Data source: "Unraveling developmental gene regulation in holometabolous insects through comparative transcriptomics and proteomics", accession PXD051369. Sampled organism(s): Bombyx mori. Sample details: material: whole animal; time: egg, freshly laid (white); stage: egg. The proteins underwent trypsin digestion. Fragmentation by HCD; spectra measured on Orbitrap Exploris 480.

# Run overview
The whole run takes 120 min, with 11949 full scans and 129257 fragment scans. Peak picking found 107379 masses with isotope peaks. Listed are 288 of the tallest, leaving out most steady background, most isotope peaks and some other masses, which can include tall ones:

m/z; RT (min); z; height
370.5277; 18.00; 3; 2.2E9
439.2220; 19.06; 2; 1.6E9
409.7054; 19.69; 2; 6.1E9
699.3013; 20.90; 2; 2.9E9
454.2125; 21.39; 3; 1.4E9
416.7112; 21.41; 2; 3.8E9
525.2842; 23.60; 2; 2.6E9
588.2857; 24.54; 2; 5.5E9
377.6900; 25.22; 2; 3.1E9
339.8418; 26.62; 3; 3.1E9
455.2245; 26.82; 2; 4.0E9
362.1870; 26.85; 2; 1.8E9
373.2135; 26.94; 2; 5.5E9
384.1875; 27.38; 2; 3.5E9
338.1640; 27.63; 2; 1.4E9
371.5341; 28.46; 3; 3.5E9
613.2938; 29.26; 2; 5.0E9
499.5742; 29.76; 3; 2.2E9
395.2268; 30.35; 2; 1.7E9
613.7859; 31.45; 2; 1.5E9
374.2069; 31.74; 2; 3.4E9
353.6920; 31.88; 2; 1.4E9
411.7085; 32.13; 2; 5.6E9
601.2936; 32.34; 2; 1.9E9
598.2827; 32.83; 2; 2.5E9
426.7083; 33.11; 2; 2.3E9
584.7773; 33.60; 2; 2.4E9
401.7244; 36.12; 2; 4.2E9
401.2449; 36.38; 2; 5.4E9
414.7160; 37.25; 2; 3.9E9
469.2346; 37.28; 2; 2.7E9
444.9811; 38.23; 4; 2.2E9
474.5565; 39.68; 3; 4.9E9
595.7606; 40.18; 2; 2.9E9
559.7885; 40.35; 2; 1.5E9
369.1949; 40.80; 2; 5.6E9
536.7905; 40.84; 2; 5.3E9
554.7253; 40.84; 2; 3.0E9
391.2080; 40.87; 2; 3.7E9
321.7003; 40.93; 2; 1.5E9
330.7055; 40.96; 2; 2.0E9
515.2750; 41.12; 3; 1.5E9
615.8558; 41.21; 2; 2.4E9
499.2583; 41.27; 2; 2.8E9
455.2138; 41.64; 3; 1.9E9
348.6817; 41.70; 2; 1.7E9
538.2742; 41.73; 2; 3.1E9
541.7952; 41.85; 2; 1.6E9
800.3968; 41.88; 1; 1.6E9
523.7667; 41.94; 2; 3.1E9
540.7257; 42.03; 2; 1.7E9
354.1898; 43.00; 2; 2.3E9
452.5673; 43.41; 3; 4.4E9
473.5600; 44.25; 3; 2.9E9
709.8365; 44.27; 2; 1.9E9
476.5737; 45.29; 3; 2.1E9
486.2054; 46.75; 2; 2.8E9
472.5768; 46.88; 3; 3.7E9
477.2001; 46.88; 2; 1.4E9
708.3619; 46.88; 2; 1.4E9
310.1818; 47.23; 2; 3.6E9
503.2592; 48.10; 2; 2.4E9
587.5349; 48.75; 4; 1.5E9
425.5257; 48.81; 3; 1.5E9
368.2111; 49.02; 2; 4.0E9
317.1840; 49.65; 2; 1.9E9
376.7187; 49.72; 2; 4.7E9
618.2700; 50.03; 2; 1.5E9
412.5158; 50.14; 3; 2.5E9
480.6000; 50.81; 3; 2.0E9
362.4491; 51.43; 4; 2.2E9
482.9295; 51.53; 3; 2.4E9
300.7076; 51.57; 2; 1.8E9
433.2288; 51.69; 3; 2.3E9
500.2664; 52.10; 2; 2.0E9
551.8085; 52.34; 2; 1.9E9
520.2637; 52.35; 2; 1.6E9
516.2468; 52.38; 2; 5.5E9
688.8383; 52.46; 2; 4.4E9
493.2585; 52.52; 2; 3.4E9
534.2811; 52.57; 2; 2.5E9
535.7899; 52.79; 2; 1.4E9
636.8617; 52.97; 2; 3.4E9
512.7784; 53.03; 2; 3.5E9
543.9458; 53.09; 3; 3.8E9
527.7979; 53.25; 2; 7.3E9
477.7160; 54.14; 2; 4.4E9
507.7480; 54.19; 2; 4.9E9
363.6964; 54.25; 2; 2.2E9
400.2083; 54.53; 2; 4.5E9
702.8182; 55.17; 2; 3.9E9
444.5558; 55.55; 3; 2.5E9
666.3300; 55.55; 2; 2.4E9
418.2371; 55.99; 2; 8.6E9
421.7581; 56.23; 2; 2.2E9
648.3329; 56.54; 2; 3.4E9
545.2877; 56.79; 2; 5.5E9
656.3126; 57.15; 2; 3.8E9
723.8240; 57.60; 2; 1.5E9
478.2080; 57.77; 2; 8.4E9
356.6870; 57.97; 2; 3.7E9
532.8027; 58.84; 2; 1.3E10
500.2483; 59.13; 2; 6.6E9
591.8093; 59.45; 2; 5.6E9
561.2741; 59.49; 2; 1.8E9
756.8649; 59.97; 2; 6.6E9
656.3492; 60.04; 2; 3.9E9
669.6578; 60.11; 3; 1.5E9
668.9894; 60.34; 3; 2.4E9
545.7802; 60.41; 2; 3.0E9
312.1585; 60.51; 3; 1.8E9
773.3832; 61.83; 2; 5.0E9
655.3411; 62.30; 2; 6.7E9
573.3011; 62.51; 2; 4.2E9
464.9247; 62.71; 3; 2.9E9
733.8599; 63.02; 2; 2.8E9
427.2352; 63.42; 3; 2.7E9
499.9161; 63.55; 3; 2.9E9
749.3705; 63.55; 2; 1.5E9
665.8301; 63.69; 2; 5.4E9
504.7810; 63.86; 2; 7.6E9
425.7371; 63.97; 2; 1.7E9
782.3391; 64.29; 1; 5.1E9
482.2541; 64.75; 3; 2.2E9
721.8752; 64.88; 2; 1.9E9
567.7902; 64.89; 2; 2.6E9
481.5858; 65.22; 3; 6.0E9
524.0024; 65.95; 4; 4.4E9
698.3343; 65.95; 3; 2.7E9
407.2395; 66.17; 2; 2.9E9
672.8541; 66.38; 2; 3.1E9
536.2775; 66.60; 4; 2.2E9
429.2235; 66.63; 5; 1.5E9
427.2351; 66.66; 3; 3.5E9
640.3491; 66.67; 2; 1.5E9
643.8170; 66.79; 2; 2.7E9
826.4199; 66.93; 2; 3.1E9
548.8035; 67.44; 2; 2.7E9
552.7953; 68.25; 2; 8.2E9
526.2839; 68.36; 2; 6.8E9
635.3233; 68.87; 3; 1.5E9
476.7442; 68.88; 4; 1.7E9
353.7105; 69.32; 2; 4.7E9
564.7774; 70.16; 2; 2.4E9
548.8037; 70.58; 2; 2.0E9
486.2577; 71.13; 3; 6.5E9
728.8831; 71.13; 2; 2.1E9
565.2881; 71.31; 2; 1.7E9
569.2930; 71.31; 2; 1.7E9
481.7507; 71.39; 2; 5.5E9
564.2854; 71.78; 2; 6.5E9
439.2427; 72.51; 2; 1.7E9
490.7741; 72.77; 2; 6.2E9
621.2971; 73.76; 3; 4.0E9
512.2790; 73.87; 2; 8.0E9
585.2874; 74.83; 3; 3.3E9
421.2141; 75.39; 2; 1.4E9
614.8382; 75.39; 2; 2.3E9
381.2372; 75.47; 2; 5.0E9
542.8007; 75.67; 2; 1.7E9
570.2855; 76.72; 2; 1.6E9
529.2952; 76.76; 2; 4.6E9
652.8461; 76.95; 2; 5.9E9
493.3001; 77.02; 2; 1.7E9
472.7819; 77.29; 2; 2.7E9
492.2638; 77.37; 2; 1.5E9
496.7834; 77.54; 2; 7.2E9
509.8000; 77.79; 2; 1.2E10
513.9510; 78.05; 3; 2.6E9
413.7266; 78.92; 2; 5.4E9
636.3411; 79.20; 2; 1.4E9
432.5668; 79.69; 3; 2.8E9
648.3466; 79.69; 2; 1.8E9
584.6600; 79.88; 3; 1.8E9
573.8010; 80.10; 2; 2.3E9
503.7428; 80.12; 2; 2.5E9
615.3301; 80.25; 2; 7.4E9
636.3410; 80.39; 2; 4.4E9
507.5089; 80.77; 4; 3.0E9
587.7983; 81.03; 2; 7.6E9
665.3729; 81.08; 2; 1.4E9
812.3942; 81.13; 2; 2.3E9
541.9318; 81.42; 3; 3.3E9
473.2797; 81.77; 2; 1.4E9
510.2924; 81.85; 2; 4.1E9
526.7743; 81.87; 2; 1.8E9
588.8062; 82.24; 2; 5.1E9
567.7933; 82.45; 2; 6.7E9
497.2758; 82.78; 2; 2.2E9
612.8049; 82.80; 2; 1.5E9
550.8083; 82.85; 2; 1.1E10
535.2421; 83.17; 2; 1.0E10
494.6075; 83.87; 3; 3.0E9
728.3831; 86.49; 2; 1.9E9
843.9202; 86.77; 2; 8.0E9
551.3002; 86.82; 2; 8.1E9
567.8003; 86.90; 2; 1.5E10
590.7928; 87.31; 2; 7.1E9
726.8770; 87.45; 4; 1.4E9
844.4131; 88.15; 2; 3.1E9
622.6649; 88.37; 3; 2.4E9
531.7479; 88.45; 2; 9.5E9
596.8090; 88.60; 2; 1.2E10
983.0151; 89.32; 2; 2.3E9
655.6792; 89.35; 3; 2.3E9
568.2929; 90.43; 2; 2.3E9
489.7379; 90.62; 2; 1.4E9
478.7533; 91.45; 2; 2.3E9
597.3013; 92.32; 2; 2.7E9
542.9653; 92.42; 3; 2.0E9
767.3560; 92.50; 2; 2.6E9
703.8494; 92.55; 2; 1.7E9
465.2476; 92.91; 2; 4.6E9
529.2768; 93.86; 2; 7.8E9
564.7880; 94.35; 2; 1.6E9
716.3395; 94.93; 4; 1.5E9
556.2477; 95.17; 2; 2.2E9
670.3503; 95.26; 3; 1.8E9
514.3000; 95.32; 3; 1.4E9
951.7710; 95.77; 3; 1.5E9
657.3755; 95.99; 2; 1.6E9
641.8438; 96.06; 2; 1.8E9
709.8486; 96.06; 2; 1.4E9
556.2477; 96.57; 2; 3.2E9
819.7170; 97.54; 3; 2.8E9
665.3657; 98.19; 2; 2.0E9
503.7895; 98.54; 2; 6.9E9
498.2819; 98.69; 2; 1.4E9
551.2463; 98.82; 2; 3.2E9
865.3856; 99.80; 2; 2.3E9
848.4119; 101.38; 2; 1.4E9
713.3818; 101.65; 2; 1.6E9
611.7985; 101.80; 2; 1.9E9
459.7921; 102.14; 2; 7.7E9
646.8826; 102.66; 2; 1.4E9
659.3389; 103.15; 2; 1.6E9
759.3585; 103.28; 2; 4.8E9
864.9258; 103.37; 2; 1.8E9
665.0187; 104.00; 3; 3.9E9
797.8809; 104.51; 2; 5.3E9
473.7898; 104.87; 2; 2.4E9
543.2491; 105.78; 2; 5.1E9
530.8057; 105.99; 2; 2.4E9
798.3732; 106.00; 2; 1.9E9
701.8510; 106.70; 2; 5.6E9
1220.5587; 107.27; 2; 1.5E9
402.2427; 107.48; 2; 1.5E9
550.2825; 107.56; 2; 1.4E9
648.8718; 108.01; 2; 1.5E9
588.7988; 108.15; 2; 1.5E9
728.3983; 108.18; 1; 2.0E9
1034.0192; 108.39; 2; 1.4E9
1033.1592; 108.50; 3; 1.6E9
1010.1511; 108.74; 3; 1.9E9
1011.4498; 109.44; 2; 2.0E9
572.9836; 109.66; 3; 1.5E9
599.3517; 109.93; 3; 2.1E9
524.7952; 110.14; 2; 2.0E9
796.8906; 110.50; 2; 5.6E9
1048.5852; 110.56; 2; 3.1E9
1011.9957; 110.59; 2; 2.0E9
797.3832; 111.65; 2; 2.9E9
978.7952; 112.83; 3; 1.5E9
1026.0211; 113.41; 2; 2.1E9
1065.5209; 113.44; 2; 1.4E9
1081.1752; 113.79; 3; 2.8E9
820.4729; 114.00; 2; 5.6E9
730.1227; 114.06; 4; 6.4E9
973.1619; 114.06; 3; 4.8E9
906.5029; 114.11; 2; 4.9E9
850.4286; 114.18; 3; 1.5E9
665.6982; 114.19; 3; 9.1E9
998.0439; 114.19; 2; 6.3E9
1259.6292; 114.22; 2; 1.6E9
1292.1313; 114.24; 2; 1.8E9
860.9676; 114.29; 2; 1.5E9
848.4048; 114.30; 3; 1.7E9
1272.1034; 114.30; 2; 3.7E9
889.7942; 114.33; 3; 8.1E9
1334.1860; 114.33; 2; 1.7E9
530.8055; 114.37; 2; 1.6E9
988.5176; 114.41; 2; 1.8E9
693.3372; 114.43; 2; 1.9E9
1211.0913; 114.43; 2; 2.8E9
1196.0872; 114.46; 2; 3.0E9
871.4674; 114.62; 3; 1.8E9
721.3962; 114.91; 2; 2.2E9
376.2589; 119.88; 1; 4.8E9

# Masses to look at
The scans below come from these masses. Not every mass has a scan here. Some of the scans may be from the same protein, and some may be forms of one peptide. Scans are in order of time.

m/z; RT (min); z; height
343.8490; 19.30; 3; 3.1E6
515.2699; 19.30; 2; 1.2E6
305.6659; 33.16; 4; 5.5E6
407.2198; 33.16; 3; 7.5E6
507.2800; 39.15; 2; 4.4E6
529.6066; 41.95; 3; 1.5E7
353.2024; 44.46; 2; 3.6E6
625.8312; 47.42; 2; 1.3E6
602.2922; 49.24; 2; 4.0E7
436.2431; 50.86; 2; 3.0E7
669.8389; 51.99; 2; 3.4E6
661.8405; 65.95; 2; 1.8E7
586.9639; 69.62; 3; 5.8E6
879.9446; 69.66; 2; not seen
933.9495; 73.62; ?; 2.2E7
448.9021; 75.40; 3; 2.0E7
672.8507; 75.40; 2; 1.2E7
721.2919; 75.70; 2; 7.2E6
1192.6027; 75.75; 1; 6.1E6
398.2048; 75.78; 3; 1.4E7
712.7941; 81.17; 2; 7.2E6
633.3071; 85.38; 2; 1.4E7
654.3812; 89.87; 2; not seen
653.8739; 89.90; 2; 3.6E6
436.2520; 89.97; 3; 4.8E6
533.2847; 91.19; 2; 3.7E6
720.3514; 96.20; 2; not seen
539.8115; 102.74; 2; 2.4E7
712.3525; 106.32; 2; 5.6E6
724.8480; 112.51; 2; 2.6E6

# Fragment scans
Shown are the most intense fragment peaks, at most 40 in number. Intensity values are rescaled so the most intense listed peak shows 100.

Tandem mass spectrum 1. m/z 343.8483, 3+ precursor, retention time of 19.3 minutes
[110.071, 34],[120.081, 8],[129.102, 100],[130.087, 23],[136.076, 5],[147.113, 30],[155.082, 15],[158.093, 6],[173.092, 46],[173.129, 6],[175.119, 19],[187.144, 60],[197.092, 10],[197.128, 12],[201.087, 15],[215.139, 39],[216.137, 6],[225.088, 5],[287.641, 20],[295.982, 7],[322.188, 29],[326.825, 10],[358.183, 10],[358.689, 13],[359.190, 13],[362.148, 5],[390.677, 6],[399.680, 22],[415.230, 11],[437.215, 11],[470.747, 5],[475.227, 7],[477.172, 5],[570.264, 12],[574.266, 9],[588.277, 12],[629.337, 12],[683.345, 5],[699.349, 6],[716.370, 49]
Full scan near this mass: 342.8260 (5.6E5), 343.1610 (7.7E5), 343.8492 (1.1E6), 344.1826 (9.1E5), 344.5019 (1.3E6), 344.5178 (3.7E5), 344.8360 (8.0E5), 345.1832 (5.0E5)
Proposed sequence: AELSNRPDK, 99%
Source protein: PX domain-containing protein (A0A8R2C8T5)
Annotation: [(129.102, "y1-H2O"), (130.087, "y1-NH3"), (147.113, "y1"), (173.092, "a2"), (201.087, "b2"), (358.183, "internal SNR"), (358.689, "y6++"), (359.190, "y3"), (415.230, "y7++"), (470.747, "y8-H2O++"), (629.337, "y5"), (699.349, "y6-NH3"), (716.370, "y6")]

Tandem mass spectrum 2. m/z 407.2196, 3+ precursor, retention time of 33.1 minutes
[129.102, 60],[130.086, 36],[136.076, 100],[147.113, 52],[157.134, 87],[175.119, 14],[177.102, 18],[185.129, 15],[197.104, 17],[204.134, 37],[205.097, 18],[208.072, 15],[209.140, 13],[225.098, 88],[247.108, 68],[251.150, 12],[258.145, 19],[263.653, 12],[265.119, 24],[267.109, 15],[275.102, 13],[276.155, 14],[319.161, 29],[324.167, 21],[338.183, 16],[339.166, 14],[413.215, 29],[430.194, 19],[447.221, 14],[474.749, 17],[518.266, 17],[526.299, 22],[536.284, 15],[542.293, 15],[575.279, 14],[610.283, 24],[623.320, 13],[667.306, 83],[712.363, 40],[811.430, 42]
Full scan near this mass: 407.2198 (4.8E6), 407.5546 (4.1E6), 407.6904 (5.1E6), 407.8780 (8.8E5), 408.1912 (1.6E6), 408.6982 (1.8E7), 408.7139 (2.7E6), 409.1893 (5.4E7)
Proposed sequence: ALSHVADLHEK, 99%
Source protein: PX domain-containing protein (A0A8R2C8T5)
Annotation: [(129.102, "y1-H2O"), (130.086, "y1-NH3"), (147.113, "y1"), (157.134, "a2"), (185.129, "b2"), (258.145, "y2-H2O"), (263.653, "y4++"), (276.155, "y2"), (324.167, "internal SHV"), (338.183, "internal LSH"), (413.215, "y3"), (474.749, "y8++"), (518.266, "y9++"), (526.299, "y4"), (623.320, "y5-H2O"), (712.363, "y6"), (811.430, "y7")]
Probable co-eluting peptide: FGYQDGK/2 at m/z 407.69, with y2 204.134, b2 205.097, y3 319.161, y4 447.221, y5 610.283, y6 667.306

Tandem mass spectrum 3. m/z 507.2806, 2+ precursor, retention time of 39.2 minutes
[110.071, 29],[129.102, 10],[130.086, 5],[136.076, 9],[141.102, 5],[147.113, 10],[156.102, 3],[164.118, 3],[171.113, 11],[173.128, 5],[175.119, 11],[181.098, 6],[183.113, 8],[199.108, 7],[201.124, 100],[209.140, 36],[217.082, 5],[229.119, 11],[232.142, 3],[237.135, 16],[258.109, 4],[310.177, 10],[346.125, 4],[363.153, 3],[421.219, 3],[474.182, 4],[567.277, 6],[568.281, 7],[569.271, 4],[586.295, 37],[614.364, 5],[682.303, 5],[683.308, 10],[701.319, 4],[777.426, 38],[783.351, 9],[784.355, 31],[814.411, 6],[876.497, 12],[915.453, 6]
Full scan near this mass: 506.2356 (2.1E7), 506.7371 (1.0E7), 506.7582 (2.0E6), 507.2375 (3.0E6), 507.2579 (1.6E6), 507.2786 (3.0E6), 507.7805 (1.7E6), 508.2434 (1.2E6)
Proposed sequence: HVYASPALR, 99%
Source protein: Ecdysteroid-phosphate phosphatase (EPP, Q7YTB0)
Annotation: [(110.071, "imm. H"), (136.076, "imm. Y"), (175.119, "y1"), (209.140, "a2"), (237.135, "b2"), (614.364, "y6"), (777.426, "y7"), (876.497, "y8")]

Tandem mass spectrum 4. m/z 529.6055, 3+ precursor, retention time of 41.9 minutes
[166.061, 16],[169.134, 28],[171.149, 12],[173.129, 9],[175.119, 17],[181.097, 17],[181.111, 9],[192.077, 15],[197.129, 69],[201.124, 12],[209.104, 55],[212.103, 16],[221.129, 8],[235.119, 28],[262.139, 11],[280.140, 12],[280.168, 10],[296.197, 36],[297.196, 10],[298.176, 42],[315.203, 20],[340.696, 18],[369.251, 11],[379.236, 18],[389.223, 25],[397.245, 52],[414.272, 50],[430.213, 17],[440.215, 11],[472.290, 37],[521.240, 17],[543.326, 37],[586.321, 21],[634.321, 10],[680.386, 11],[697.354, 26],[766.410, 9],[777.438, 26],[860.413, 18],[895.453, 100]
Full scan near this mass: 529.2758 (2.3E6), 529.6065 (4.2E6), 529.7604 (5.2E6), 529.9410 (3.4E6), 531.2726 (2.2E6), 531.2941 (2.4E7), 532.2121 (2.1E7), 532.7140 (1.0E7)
Proposed sequence: AHASLSGADPHAPLSR, 90%
Source protein: PX domain-containing protein (A0A8R2C8T5)
Annotation: [(175.119, "y1"), (181.111, "a2"), (209.104, "b2"), (280.140, "b3"), (280.168, "internal PLS-H2O"), (298.176, "internal PLS"), (340.696, "y6++"), (389.223, "y7++"), (472.290, "y4"), (543.326, "y5"), (680.386, "y6"), (777.438, "y7")]

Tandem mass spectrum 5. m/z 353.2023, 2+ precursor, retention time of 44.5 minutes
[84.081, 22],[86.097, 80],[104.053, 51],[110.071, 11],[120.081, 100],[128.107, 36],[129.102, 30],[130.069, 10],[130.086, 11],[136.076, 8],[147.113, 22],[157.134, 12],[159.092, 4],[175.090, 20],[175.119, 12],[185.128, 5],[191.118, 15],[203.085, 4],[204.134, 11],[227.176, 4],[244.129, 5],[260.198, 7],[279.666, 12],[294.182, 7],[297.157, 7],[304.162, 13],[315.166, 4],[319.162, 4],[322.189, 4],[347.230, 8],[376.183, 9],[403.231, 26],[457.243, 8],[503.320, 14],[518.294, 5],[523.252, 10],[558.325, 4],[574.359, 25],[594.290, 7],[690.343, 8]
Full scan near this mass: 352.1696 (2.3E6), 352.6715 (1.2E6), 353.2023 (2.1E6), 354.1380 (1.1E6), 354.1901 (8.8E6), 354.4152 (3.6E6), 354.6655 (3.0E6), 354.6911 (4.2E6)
Proposed sequence: MAGVSIK, 85%; else other, 15%
Source protein: Ecdysteroid-phosphate phosphatase (EPP, Q7YTB0)
Annotation: [(84.081, "imm. K-NH3"), (86.097, "imm. L/I"), (104.053, "imm. M"), (129.102, "y1-H2O"), (130.086, "y1-NH3"), (147.113, "y1"), (175.090, "a2"), (203.085, "b2"), (244.129, "internal GVS"), (260.198, "y2"), (315.166, "internal AGVS"), (347.230, "y3"), (503.320, "y5"), (574.359, "y6")]
Probable co-eluting peptide: LAFGDGK/2 at m/z 354.19, with b2 185.128, y2 204.134, y3 319.162, y4 376.183, y5 523.252, y6 594.290

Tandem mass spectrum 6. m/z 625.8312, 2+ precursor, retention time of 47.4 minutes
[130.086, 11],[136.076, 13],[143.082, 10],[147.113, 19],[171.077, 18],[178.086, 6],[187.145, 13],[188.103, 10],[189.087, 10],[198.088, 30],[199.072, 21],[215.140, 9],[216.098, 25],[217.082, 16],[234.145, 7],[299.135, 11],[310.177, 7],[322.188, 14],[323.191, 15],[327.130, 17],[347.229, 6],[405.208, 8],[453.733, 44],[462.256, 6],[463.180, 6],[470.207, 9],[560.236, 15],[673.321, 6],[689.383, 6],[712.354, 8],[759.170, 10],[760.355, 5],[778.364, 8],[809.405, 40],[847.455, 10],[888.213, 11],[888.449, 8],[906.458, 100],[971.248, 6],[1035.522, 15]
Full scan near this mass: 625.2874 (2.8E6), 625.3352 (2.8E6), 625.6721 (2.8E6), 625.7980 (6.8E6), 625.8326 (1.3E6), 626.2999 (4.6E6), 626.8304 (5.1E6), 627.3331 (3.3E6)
Proposed sequence: unknown

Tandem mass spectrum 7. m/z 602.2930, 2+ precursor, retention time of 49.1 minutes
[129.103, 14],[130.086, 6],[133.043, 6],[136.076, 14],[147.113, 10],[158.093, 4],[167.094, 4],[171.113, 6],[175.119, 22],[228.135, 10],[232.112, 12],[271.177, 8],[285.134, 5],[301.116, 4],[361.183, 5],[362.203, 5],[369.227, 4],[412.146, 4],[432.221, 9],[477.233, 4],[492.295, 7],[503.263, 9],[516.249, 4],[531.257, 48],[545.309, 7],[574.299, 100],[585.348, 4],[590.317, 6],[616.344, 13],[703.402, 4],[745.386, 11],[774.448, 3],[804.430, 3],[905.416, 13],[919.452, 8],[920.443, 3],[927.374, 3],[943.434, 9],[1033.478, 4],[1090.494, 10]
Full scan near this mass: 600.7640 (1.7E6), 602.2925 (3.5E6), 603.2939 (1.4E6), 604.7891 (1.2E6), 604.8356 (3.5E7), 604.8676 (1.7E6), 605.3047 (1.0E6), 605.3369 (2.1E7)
Proposed sequence: LGGAC(cam)EALAGER, 99%
Source protein: PX domain-containing protein (A0A8R2C8T5)
Annotation: [(133.043, "imm. C(cam)"), (158.093, "y1-NH3"), (171.113, "b2"), (175.119, "y1"), (228.135, "b3"), (361.183, "y3"), (432.221, "y4"), (545.309, "y5"), (616.344, "y6"), (745.386, "y7"), (905.416, "y8"), (1033.478, "y10"), (1090.494, "y11")]

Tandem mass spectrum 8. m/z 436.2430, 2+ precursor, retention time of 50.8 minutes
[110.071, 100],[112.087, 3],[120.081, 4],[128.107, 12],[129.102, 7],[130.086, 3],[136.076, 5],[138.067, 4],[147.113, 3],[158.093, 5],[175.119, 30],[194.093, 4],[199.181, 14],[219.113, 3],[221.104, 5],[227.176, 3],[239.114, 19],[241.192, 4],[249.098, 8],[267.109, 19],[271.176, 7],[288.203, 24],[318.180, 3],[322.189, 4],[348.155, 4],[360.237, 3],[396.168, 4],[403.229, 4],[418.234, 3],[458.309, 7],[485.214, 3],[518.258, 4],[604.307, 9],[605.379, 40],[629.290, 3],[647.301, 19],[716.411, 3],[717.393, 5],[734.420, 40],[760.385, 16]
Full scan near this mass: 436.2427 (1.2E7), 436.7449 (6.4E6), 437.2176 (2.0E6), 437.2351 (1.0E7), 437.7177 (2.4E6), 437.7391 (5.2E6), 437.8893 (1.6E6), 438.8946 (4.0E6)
Proposed sequence: HEFAVLR, 99%
Source protein: PX domain-containing protein (A0A8R2C8T5)
Annotation: [(110.071, "imm. H"), (112.087, "imm. R-NH3"), (120.081, "imm. F"), (158.093, "y1-NH3"), (175.119, "y1"), (219.113, "internal FA"), (239.114, "a2"), (249.098, "b2-H2O"), (267.109, "b2"), (271.176, "y2-NH3"), (288.203, "y2"), (318.180, "internal FAV"), (348.155, "internal EFA"), (396.168, "b3-H2O"), (458.309, "y4"), (485.214, "b4"), (605.379, "y5"), (716.411, "y6-H2O"), (717.393, "y6-NH3"), (734.420, "y6")]

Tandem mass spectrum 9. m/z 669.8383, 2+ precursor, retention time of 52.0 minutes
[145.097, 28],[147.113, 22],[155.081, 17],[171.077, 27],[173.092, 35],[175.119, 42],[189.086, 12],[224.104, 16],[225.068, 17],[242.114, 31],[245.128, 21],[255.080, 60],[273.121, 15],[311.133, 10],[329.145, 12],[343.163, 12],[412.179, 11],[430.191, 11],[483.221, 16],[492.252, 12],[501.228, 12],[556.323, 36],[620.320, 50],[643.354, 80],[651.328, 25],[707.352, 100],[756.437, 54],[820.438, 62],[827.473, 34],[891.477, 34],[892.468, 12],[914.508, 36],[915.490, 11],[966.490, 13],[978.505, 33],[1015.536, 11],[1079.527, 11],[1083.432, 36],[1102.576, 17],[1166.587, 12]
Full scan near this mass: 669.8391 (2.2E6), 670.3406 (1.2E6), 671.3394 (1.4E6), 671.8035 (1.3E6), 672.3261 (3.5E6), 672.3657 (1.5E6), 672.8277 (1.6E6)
Proposed sequence: ATSTSALSGAGM(ox)LR, 99%
Source protein: PX domain-containing protein (A0A8R2C8T5)
Annotation: [(145.097, "a2"), (155.081, "b2-H2O"), (171.077, "internal TS-H2O"), (173.092, "b2"), (175.119, "y1"), (189.086, "internal TS"), (242.114, "b3-H2O"), (273.121, "internal SGAG"), (343.163, "b4-H2O"), (430.191, "b5-H2O"), (501.228, "b6-H2O"), (556.323, "y6-CH4SO"), (620.320, "y6"), (643.354, "y7-CH4SO"), (707.352, "y7"), (756.437, "y8-CH4SO"), (820.438, "y8"), (827.473, "y9-CH4SO"), (891.477, "y9"), (914.508, "y10-CH4SO"), (978.505, "y10"), (1166.587, "y12")]

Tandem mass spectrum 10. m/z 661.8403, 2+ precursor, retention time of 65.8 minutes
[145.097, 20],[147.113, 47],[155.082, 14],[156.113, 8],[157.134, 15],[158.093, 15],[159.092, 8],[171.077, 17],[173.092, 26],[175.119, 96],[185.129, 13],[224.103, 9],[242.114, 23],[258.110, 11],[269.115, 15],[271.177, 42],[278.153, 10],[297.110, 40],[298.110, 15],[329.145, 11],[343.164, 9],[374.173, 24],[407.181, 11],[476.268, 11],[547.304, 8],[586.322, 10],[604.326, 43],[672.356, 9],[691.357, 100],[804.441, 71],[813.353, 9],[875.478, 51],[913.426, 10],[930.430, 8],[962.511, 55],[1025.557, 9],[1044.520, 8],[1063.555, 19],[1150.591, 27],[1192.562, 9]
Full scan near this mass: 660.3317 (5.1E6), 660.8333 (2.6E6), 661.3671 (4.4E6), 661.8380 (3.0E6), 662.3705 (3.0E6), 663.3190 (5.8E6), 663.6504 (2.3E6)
Against scan 9, the neutral mass is about 16.00 Da lighter. Recurring here: that scan's b2 and y1. Moved by the same mass: scan 9's y6 to 604.326, y7 to 691.357, y8 to 804.441, y9 to 875.478, y10 to 962.511.
Proposed sequence: ATSTSALSGAGMLR, 99%
Source protein: PX domain-containing protein (A0A8R2C8T5)
Annotation: [(145.097, "a2"), (155.082, "b2-H2O"), (157.134, "internal AL-CO"), (158.093, "y1-NH3"), (173.092, "b2"), (175.119, "y1"), (185.129, "internal AL"), (242.114, "b3-H2O"), (271.177, "y2-NH3"), (343.164, "b4-H2O"), (476.268, "y4"), (547.304, "y5"), (604.326, "y6"), (691.357, "y7"), (804.441, "y8"), (875.478, "y9"), (962.511, "y10"), (1063.555, "y11"), (1150.591, "y12")]

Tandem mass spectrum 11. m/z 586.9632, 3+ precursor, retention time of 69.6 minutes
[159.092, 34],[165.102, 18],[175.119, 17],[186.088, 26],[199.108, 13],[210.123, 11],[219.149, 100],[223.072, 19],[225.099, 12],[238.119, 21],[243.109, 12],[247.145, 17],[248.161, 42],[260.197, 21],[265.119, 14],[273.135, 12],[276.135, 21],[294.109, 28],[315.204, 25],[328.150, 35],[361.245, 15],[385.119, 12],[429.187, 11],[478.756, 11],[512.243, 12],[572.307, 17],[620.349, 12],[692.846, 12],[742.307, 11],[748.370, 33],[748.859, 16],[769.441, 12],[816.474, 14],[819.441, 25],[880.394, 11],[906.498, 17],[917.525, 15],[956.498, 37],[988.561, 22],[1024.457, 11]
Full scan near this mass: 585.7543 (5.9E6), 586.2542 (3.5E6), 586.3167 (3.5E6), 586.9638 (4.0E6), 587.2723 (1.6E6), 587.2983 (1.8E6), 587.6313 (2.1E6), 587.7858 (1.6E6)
Proposed sequence: VFQNWQHAQMQLTK, 99%
Source protein: PX domain-containing protein (A0A8R2C8T5)
Annotation: [(159.092, "imm. W"), (219.149, "a2"), (243.109, "internal QN"), (247.145, "b2"), (248.161, "y2"), (276.135, "internal FQ"), (361.245, "y3"), (429.187, "internal QNW"), (478.756, "y8++"), (620.349, "y5"), (692.846, "y11++"), (748.370, "y12-NH3++"), (819.441, "y7"), (956.498, "y8")]

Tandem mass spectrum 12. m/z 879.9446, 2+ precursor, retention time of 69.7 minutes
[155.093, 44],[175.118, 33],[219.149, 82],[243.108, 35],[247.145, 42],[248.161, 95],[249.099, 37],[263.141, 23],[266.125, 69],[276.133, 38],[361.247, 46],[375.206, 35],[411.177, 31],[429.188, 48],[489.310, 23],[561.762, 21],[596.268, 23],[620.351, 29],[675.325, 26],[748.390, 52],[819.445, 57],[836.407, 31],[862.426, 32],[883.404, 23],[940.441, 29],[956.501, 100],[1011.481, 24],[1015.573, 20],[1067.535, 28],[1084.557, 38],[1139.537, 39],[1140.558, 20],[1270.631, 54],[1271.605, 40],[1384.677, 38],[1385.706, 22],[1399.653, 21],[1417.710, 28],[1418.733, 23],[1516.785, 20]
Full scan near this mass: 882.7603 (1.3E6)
The same neutral mass as scan 11, in a different charge state and at about the same time. Shared peaks include that scan's b2, y2, y3, y5, y7 and y8.
Proposed sequence: VFQNWQHAQMQLTK, 99%
Source protein: PX domain-containing protein (A0A8R2C8T5)
Annotation: [(219.149, "a2"), (243.108, "internal QN"), (247.145, "b2"), (248.161, "y2"), (266.125, "internal QH"), (276.133, "internal FQ"), (361.247, "y3"), (375.206, "b3"), (429.188, "internal QNW"), (489.310, "y4"), (561.762, "b9-NH3++"), (620.351, "y5"), (675.325, "b5"), (748.390, "y6"), (819.445, "y7"), (940.441, "b7"), (956.501, "y8"), (1011.481, "b8"), (1067.535, "y9-NH3"), (1084.557, "y9"), (1139.537, "b9"), (1270.631, "y10"), (1384.677, "y11")]

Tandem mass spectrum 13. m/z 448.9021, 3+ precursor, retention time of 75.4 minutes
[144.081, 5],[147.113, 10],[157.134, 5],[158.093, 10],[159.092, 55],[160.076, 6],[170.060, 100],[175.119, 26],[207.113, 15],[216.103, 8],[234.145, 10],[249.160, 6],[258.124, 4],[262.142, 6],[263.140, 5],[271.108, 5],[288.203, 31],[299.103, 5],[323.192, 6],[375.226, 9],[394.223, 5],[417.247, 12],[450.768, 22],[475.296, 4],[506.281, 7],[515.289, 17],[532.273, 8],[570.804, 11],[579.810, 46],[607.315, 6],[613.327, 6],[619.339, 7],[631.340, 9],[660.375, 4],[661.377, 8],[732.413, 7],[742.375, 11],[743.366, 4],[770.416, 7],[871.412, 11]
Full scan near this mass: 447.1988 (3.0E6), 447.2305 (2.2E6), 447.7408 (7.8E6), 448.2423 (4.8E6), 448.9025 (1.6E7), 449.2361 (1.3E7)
Proposed sequence: WEEIRVDELR, 99%
Source protein: PX domain-containing protein (A0A8R2C8T5)
Annotation: [(158.093, "y1-NH3"), (159.092, "imm. W"), (175.119, "y1"), (258.124, "y4-NH3++"), (288.203, "y2"), (394.223, "y6++"), (417.247, "y3"), (450.768, "y7++"), (506.281, "y8-H2O++"), (515.289, "y8++"), (532.273, "y4"), (570.804, "y9-H2O++"), (579.810, "y9++"), (613.327, "y5-H2O"), (631.340, "y5"), (770.416, "y6-NH3")]

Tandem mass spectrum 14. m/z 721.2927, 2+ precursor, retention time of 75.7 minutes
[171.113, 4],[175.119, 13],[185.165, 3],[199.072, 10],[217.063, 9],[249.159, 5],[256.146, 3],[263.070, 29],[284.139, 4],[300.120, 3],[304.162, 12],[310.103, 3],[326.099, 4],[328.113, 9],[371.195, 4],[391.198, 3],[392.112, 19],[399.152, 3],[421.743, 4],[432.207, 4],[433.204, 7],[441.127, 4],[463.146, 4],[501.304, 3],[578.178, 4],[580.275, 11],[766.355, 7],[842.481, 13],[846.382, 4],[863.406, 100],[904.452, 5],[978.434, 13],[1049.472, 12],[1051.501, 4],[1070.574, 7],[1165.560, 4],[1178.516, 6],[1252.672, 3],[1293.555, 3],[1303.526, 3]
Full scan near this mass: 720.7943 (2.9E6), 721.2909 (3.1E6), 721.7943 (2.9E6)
Proposed sequence: M(ox)DEADPWFEER as its M+1 isotope, 99%
Source protein: PX domain-containing protein (A0A8R2C8T5)
Annotation: [(175.119, "y1"), (199.072, "b2-CH4SO"), (256.146, "internal PW-CO"), (263.070, "b2"), (284.139, "internal PW"), (304.162, "y2"), (328.113, "b3-CH4SO"), (392.112, "b3"), (399.152, "b4-CH4SO"), (432.207, "y6++"), (433.204, "y3"), (463.146, "b4"), (578.178, "b5"), (580.275, "y4"), (766.355, "y5"), (846.382, "y6-NH3"), (863.406, "y6"), (978.434, "y7"), (1049.472, "y8"), (1178.516, "y9")]

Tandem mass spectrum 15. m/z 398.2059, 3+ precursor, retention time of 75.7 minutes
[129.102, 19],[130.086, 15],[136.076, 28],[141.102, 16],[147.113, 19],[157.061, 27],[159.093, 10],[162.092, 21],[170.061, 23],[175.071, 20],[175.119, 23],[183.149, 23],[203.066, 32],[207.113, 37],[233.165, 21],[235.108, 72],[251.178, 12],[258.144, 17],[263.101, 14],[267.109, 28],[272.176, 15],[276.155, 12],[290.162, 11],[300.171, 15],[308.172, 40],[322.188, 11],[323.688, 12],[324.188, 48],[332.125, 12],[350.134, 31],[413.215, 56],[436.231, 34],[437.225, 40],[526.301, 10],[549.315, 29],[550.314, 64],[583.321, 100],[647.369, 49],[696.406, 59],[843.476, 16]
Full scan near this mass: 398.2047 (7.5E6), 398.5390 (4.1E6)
Proposed sequence: FSDFLGLHEK, 99%
Source protein: PX domain-containing protein (A0A8R2C8T5)
Annotation: [(129.102, "y1-H2O"), (130.086, "y1-NH3"), (147.113, "y1"), (207.113, "y3++"), (235.108, "b2"), (258.144, "y2-H2O"), (276.155, "y2"), (308.172, "internal GLH"), (332.125, "b3-H2O"), (350.134, "b3"), (413.215, "y3"), (526.301, "y4"), (583.321, "y5"), (696.406, "y6"), (843.476, "y7")]

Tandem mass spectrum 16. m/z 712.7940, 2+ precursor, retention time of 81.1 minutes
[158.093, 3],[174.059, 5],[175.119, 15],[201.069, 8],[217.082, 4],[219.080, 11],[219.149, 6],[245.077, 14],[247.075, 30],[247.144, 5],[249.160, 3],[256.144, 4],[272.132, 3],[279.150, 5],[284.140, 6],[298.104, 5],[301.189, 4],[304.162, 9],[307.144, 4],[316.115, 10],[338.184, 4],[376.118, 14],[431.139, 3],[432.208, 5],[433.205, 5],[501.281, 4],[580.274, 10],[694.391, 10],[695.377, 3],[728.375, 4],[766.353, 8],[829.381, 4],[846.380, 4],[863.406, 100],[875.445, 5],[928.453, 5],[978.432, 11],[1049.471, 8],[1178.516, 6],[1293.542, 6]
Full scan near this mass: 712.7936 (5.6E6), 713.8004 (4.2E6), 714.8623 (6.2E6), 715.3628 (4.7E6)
Proposed sequence: MDEADPWFEER, 99%
Source protein: PX domain-containing protein (A0A8R2C8T5)
Annotation: [(158.093, "y1-NH3"), (175.119, "y1"), (217.082, "internal DE-CO"), (219.080, "a2"), (245.077, "internal DE"), (247.075, "b2"), (256.144, "internal PW-CO"), (284.140, "internal PW"), (298.104, "internal DEA-H2O"), (304.162, "y2"), (316.115, "internal DEA"), (376.118, "b3"), (431.139, "internal DEAD"), (432.208, "y6++"), (433.205, "y3"), (580.274, "y4"), (766.353, "y5"), (846.380, "y6-NH3"), (863.406, "y6"), (978.432, "y7"), (1049.471, "y8"), (1178.516, "y9"), (1293.542, "y10")]

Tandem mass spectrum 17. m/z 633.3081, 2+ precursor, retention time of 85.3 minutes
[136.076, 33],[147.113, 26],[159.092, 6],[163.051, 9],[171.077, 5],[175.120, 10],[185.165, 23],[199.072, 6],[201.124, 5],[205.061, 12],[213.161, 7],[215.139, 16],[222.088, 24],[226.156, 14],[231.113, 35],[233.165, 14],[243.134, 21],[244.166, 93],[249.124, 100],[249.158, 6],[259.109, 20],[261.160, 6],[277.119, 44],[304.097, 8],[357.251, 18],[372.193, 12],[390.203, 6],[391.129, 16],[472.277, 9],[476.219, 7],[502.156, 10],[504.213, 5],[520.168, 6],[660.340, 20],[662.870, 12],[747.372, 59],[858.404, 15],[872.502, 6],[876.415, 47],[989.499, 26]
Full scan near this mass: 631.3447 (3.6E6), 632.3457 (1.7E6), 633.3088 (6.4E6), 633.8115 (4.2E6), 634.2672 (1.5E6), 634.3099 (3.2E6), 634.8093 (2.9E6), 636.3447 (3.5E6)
Proposed sequence: EFLESGMDLPK, 99%
Source protein: PX domain-containing protein (A0A8R2C8T5)
Annotation: [(147.113, "y1"), (215.139, "internal LE-CO"), (226.156, "y2-H2O"), (233.165, "internal FL-CO"), (243.134, "internal LE"), (244.166, "y2"), (249.124, "a2"), (259.109, "b2-H2O"), (261.160, "internal FL"), (277.119, "b2"), (304.097, "internal GMD"), (357.251, "y3"), (372.193, "b3-H2O"), (390.203, "b3"), (391.129, "internal SGMD"), (472.277, "y4"), (660.340, "y6"), (747.372, "y7"), (858.404, "y8-H2O"), (876.415, "y8"), (989.499, "y9")]

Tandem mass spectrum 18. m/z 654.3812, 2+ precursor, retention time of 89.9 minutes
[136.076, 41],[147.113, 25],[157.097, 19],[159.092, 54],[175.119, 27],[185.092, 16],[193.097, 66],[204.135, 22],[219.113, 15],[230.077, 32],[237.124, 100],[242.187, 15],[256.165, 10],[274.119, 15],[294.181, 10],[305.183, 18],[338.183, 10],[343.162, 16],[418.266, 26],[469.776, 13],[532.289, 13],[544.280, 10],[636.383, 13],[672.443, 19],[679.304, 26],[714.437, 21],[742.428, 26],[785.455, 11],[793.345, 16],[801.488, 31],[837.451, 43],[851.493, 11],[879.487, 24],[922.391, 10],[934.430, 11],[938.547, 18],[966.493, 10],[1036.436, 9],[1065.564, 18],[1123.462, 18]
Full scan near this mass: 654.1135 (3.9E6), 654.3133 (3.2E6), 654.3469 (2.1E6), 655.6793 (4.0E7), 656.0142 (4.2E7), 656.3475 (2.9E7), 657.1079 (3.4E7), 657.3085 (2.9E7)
Proposed sequence: IKVEPGLFEFK as its M+1 isotope, 70%; else other, 30%
Source protein: Ecdysteroid-phosphate phosphatase (EPP, Q7YTB0), if the peptide is right
Annotation: [(147.113, "y1"), (242.187, "b2"), (294.181, "y2"), (837.451, "y7"), (966.493, "y8"), (1065.564, "y9")]

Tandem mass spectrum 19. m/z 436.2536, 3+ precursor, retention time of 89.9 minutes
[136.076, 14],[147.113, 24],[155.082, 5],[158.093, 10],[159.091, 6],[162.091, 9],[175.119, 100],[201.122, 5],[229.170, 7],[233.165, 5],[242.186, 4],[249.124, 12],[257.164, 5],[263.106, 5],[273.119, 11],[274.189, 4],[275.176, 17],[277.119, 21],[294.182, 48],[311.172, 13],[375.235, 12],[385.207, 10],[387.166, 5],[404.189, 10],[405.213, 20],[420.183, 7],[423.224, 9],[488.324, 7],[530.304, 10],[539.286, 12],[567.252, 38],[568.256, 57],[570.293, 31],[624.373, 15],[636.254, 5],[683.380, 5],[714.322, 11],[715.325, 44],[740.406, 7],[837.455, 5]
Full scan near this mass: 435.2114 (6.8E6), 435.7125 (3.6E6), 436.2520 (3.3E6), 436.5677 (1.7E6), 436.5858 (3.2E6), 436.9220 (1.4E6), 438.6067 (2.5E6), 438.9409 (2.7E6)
Proposed sequence: IKVEPGLFEFK, 99%
Source protein: Ecdysteroid-phosphate phosphatase (EPP, Q7YTB0)
Annotation: [(147.113, "y1"), (242.186, "b2"), (275.176, "b5-H2O++"), (294.182, "y2"), (405.213, "y3-H2O"), (423.224, "y3"), (570.293, "y4"), (624.373, "b6"), (683.380, "y5"), (740.406, "y6"), (837.455, "y7")]

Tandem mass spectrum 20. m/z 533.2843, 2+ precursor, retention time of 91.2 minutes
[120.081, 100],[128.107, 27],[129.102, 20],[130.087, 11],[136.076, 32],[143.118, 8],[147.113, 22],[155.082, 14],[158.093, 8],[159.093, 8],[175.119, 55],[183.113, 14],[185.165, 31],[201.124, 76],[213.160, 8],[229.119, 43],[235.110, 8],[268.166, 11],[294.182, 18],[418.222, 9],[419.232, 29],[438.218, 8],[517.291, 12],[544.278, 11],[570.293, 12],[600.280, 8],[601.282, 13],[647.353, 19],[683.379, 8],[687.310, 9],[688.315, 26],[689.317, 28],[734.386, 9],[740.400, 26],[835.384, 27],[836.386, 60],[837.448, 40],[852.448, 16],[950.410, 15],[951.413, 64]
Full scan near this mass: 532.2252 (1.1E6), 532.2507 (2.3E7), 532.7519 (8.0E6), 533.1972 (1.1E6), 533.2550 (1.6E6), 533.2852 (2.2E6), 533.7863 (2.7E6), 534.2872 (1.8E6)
Compared with scan 19, this peptide measures about 241.18 Da lighter. Recurring here: that scan's y1, y2, y4, y5, y6 and y7.
Proposed sequence: VEPGLFEFK, 98%
Source protein: Ecdysteroid-phosphate phosphatase (EPP, Q7YTB0)
Annotation: [(120.081, "imm. F"), (129.102, "y1-H2O"), (130.087, "y1-NH3"), (147.113, "y1"), (201.124, "a2"), (229.119, "b2"), (268.166, "internal PGL"), (294.182, "y2"), (419.232, "y7++"), (544.278, "internal PGLFE"), (570.293, "y4"), (683.379, "y5"), (740.400, "y6"), (837.448, "y7")]

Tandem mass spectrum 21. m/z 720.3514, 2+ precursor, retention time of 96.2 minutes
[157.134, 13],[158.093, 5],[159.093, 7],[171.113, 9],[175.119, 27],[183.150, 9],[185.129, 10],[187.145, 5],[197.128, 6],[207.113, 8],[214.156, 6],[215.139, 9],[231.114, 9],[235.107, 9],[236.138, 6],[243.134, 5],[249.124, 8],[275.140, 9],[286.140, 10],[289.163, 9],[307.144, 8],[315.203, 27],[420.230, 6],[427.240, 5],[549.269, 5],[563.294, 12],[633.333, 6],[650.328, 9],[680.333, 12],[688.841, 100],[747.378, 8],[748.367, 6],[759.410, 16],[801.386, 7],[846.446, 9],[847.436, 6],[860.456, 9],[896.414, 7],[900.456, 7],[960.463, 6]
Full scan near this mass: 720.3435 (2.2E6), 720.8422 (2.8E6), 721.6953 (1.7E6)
Proposed sequence: GIDFM(ox)TPIELC(cam)K, 90%
Source protein: Ecdysteroid-phosphate phosphatase (EPP, Q7YTB0)
Annotation: [(171.113, "b2"), (286.140, "b3"), (307.144, "y2"), (420.230, "y3"), (549.269, "y4"), (759.410, "y6"), (860.456, "y7")]

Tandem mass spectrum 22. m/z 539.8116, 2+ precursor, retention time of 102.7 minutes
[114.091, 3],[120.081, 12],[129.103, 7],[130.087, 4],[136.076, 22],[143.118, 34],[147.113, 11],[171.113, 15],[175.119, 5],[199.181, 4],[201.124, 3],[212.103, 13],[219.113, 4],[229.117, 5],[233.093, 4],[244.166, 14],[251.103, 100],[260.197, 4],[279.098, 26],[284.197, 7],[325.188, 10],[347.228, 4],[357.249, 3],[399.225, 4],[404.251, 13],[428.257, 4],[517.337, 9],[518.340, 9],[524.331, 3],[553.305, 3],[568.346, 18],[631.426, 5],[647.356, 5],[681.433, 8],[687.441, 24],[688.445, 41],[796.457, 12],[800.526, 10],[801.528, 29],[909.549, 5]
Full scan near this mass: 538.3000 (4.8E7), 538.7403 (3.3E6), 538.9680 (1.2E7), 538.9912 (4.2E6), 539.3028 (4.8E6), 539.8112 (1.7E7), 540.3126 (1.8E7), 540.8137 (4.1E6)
Proposed sequence: DYLGLIGSIK, 99%
Source protein: PX domain-containing protein (A0A8R2C8T5)
Annotation: [(129.103, "y1-H2O"), (130.087, "y1-NH3"), (136.076, "imm. Y"), (143.118, "internal LG-CO"), (147.113, "y1"), (171.113, "internal LG"), (201.124, "internal SI"), (251.103, "a2"), (260.197, "y2"), (279.098, "b2"), (284.197, "internal LGL"), (347.228, "y3"), (404.251, "y4"), (517.337, "y5"), (687.441, "y7"), (800.526, "y8")]

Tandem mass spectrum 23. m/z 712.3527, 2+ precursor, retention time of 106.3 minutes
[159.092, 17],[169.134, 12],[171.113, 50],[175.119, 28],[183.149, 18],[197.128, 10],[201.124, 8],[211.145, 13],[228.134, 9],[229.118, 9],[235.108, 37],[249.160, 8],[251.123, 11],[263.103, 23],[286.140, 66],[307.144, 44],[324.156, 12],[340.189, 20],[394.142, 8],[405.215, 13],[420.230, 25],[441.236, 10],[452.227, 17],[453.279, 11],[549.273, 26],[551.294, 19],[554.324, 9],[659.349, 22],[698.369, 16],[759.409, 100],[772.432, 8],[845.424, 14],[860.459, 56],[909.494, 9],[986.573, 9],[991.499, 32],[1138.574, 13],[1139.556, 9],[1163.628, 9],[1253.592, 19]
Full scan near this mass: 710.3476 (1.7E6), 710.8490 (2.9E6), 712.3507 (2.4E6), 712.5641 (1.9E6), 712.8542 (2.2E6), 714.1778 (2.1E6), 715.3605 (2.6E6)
Relative to scan 21, the neutral mass is about 16.00 Da lighter. Recurring here: that scan's b2, b3, y2, y3, y4, y6 and y7.
Proposed sequence: GIDFMTPIELC(cam)K, 99%
Source protein: Ecdysteroid-phosphate phosphatase (EPP, Q7YTB0)
Annotation: [(171.113, "b2"), (183.149, "internal PI-CO"), (201.124, "internal ID-CO"), (211.145, "internal PI"), (229.118, "internal ID"), (235.108, "internal DF-CO"), (263.103, "internal DF"), (286.140, "b3"), (307.144, "y2"), (340.189, "internal PIE"), (394.142, "internal DFM"), (420.230, "y3"), (441.236, "internal TPIE"), (549.273, "y4"), (759.409, "y6"), (860.459, "y7"), (991.499, "y8"), (1138.574, "y9"), (1253.592, "y10")]

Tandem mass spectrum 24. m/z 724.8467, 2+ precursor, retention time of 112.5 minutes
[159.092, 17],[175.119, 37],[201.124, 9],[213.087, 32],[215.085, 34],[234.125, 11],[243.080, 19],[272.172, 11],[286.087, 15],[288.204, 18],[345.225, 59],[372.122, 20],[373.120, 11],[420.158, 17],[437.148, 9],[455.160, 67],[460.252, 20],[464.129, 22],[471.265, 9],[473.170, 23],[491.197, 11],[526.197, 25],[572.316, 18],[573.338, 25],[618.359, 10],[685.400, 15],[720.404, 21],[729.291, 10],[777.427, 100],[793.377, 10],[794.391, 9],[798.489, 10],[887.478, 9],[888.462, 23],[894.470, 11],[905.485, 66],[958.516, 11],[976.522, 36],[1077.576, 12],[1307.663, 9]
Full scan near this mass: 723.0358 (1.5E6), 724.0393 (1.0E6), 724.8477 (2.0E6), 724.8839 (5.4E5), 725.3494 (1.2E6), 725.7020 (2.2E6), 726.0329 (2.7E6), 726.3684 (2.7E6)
Proposed sequence: C(pyrocam)VETAQGFLDGLR, 75%; else other, 25%
Source protein: Ecdysteroid-phosphate phosphatase (EPP, Q7YTB0), if the peptide is right
Annotation: [(175.119, "y1"), (215.085, "a2"), (243.080, "b2"), (288.204, "y2"), (345.225, "y3"), (372.122, "b3"), (455.160, "b4-H2O"), (460.252, "y4"), (473.170, "b4"), (526.197, "b5-H2O"), (573.338, "y5"), (720.404, "y6"), (729.291, "b7"), (777.427, "y7"), (887.478, "y8-H2O"), (888.462, "y8-NH3"), (905.485, "y8"), (958.516, "y9-H2O"), (976.522, "y9"), (1077.576, "y10")]

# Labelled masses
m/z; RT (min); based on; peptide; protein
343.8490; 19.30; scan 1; AELSNRPDK; PX domain-containing protein (A0A8R2C8T5)
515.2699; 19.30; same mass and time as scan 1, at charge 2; AELSNRPDK; PX domain-containing protein (A0A8R2C8T5)
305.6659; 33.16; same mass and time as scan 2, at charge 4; ALSHVADLHEK; PX domain-containing protein (A0A8R2C8T5)
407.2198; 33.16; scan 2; ALSHVADLHEK; PX domain-containing protein (A0A8R2C8T5)
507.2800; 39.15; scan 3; HVYASPALR; EPP
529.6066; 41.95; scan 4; AHASLSGADPHAPLSR; PX domain-containing protein (A0A8R2C8T5)
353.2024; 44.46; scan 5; MAGVSIK; EPP
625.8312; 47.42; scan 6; unassigned; -
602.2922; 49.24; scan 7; LGGAC(cam)EALAGER; PX domain-containing protein (A0A8R2C8T5)
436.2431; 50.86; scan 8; HEFAVLR; PX domain-containing protein (A0A8R2C8T5)
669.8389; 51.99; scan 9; ATSTSALSGAGM(ox)LR; PX domain-containing protein (A0A8R2C8T5)
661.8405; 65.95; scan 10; ATSTSALSGAGMLR; PX domain-containing protein (A0A8R2C8T5)
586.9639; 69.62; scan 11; VFQNWQHAQMQLTK; PX domain-containing protein (A0A8R2C8T5)
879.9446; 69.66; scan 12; VFQNWQHAQMQLTK; PX domain-containing protein (A0A8R2C8T5)
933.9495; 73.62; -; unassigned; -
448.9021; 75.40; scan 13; WEEIRVDELR; PX domain-containing protein (A0A8R2C8T5)
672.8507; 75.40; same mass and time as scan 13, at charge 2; WEEIRVDELR; PX domain-containing protein (A0A8R2C8T5)
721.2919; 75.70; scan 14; M(ox)DEADPWFEER as its M+1 isotope; PX domain-containing protein (A0A8R2C8T5)
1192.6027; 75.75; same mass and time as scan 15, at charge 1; FSDFLGLHEK; PX domain-containing protein (A0A8R2C8T5)
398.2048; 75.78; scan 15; FSDFLGLHEK; PX domain-containing protein (A0A8R2C8T5)
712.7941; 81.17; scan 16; MDEADPWFEER; PX domain-containing protein (A0A8R2C8T5)
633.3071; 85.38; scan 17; EFLESGMDLPK; PX domain-containing protein (A0A8R2C8T5)
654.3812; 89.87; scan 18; IKVEPGLFEFK as its M+1 isotope (uncertain); EPP, if the peptide is right
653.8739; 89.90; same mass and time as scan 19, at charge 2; IKVEPGLFEFK; EPP
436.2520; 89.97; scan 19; IKVEPGLFEFK; EPP
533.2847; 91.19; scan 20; VEPGLFEFK; EPP
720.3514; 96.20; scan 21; GIDFM(ox)TPIELC(cam)K; EPP
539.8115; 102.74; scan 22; DYLGLIGSIK; PX domain-containing protein (A0A8R2C8T5)
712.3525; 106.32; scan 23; GIDFMTPIELC(cam)K; EPP
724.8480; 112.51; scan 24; C(pyrocam)VETAQGFLDGLR (uncertain); EPP, if the peptide is right

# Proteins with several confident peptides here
- Scans 1, 2, 4, 7, 8, 9, 10, 11, 12, 13, 14, 15, 16, 17 and 22: 12 peptides of PX domain-containing protein (A0A8R2C8T5). These scans cover residues 112-118, 120-129, 208-232, 248-258, 272-283, 296-322, 344-353, 362-375, 383-391 and 427-436 of its 468 residues.
- Scans 3, 5, 19, 20, 21 and 23: 5 peptides of Ecdysteroid-phosphate phosphatase (EPP, Q7YTB0). These scans cover residues 475-490, 510-520 and 527-538 of its 661 residues. Scans 18 and 24 may belong here too.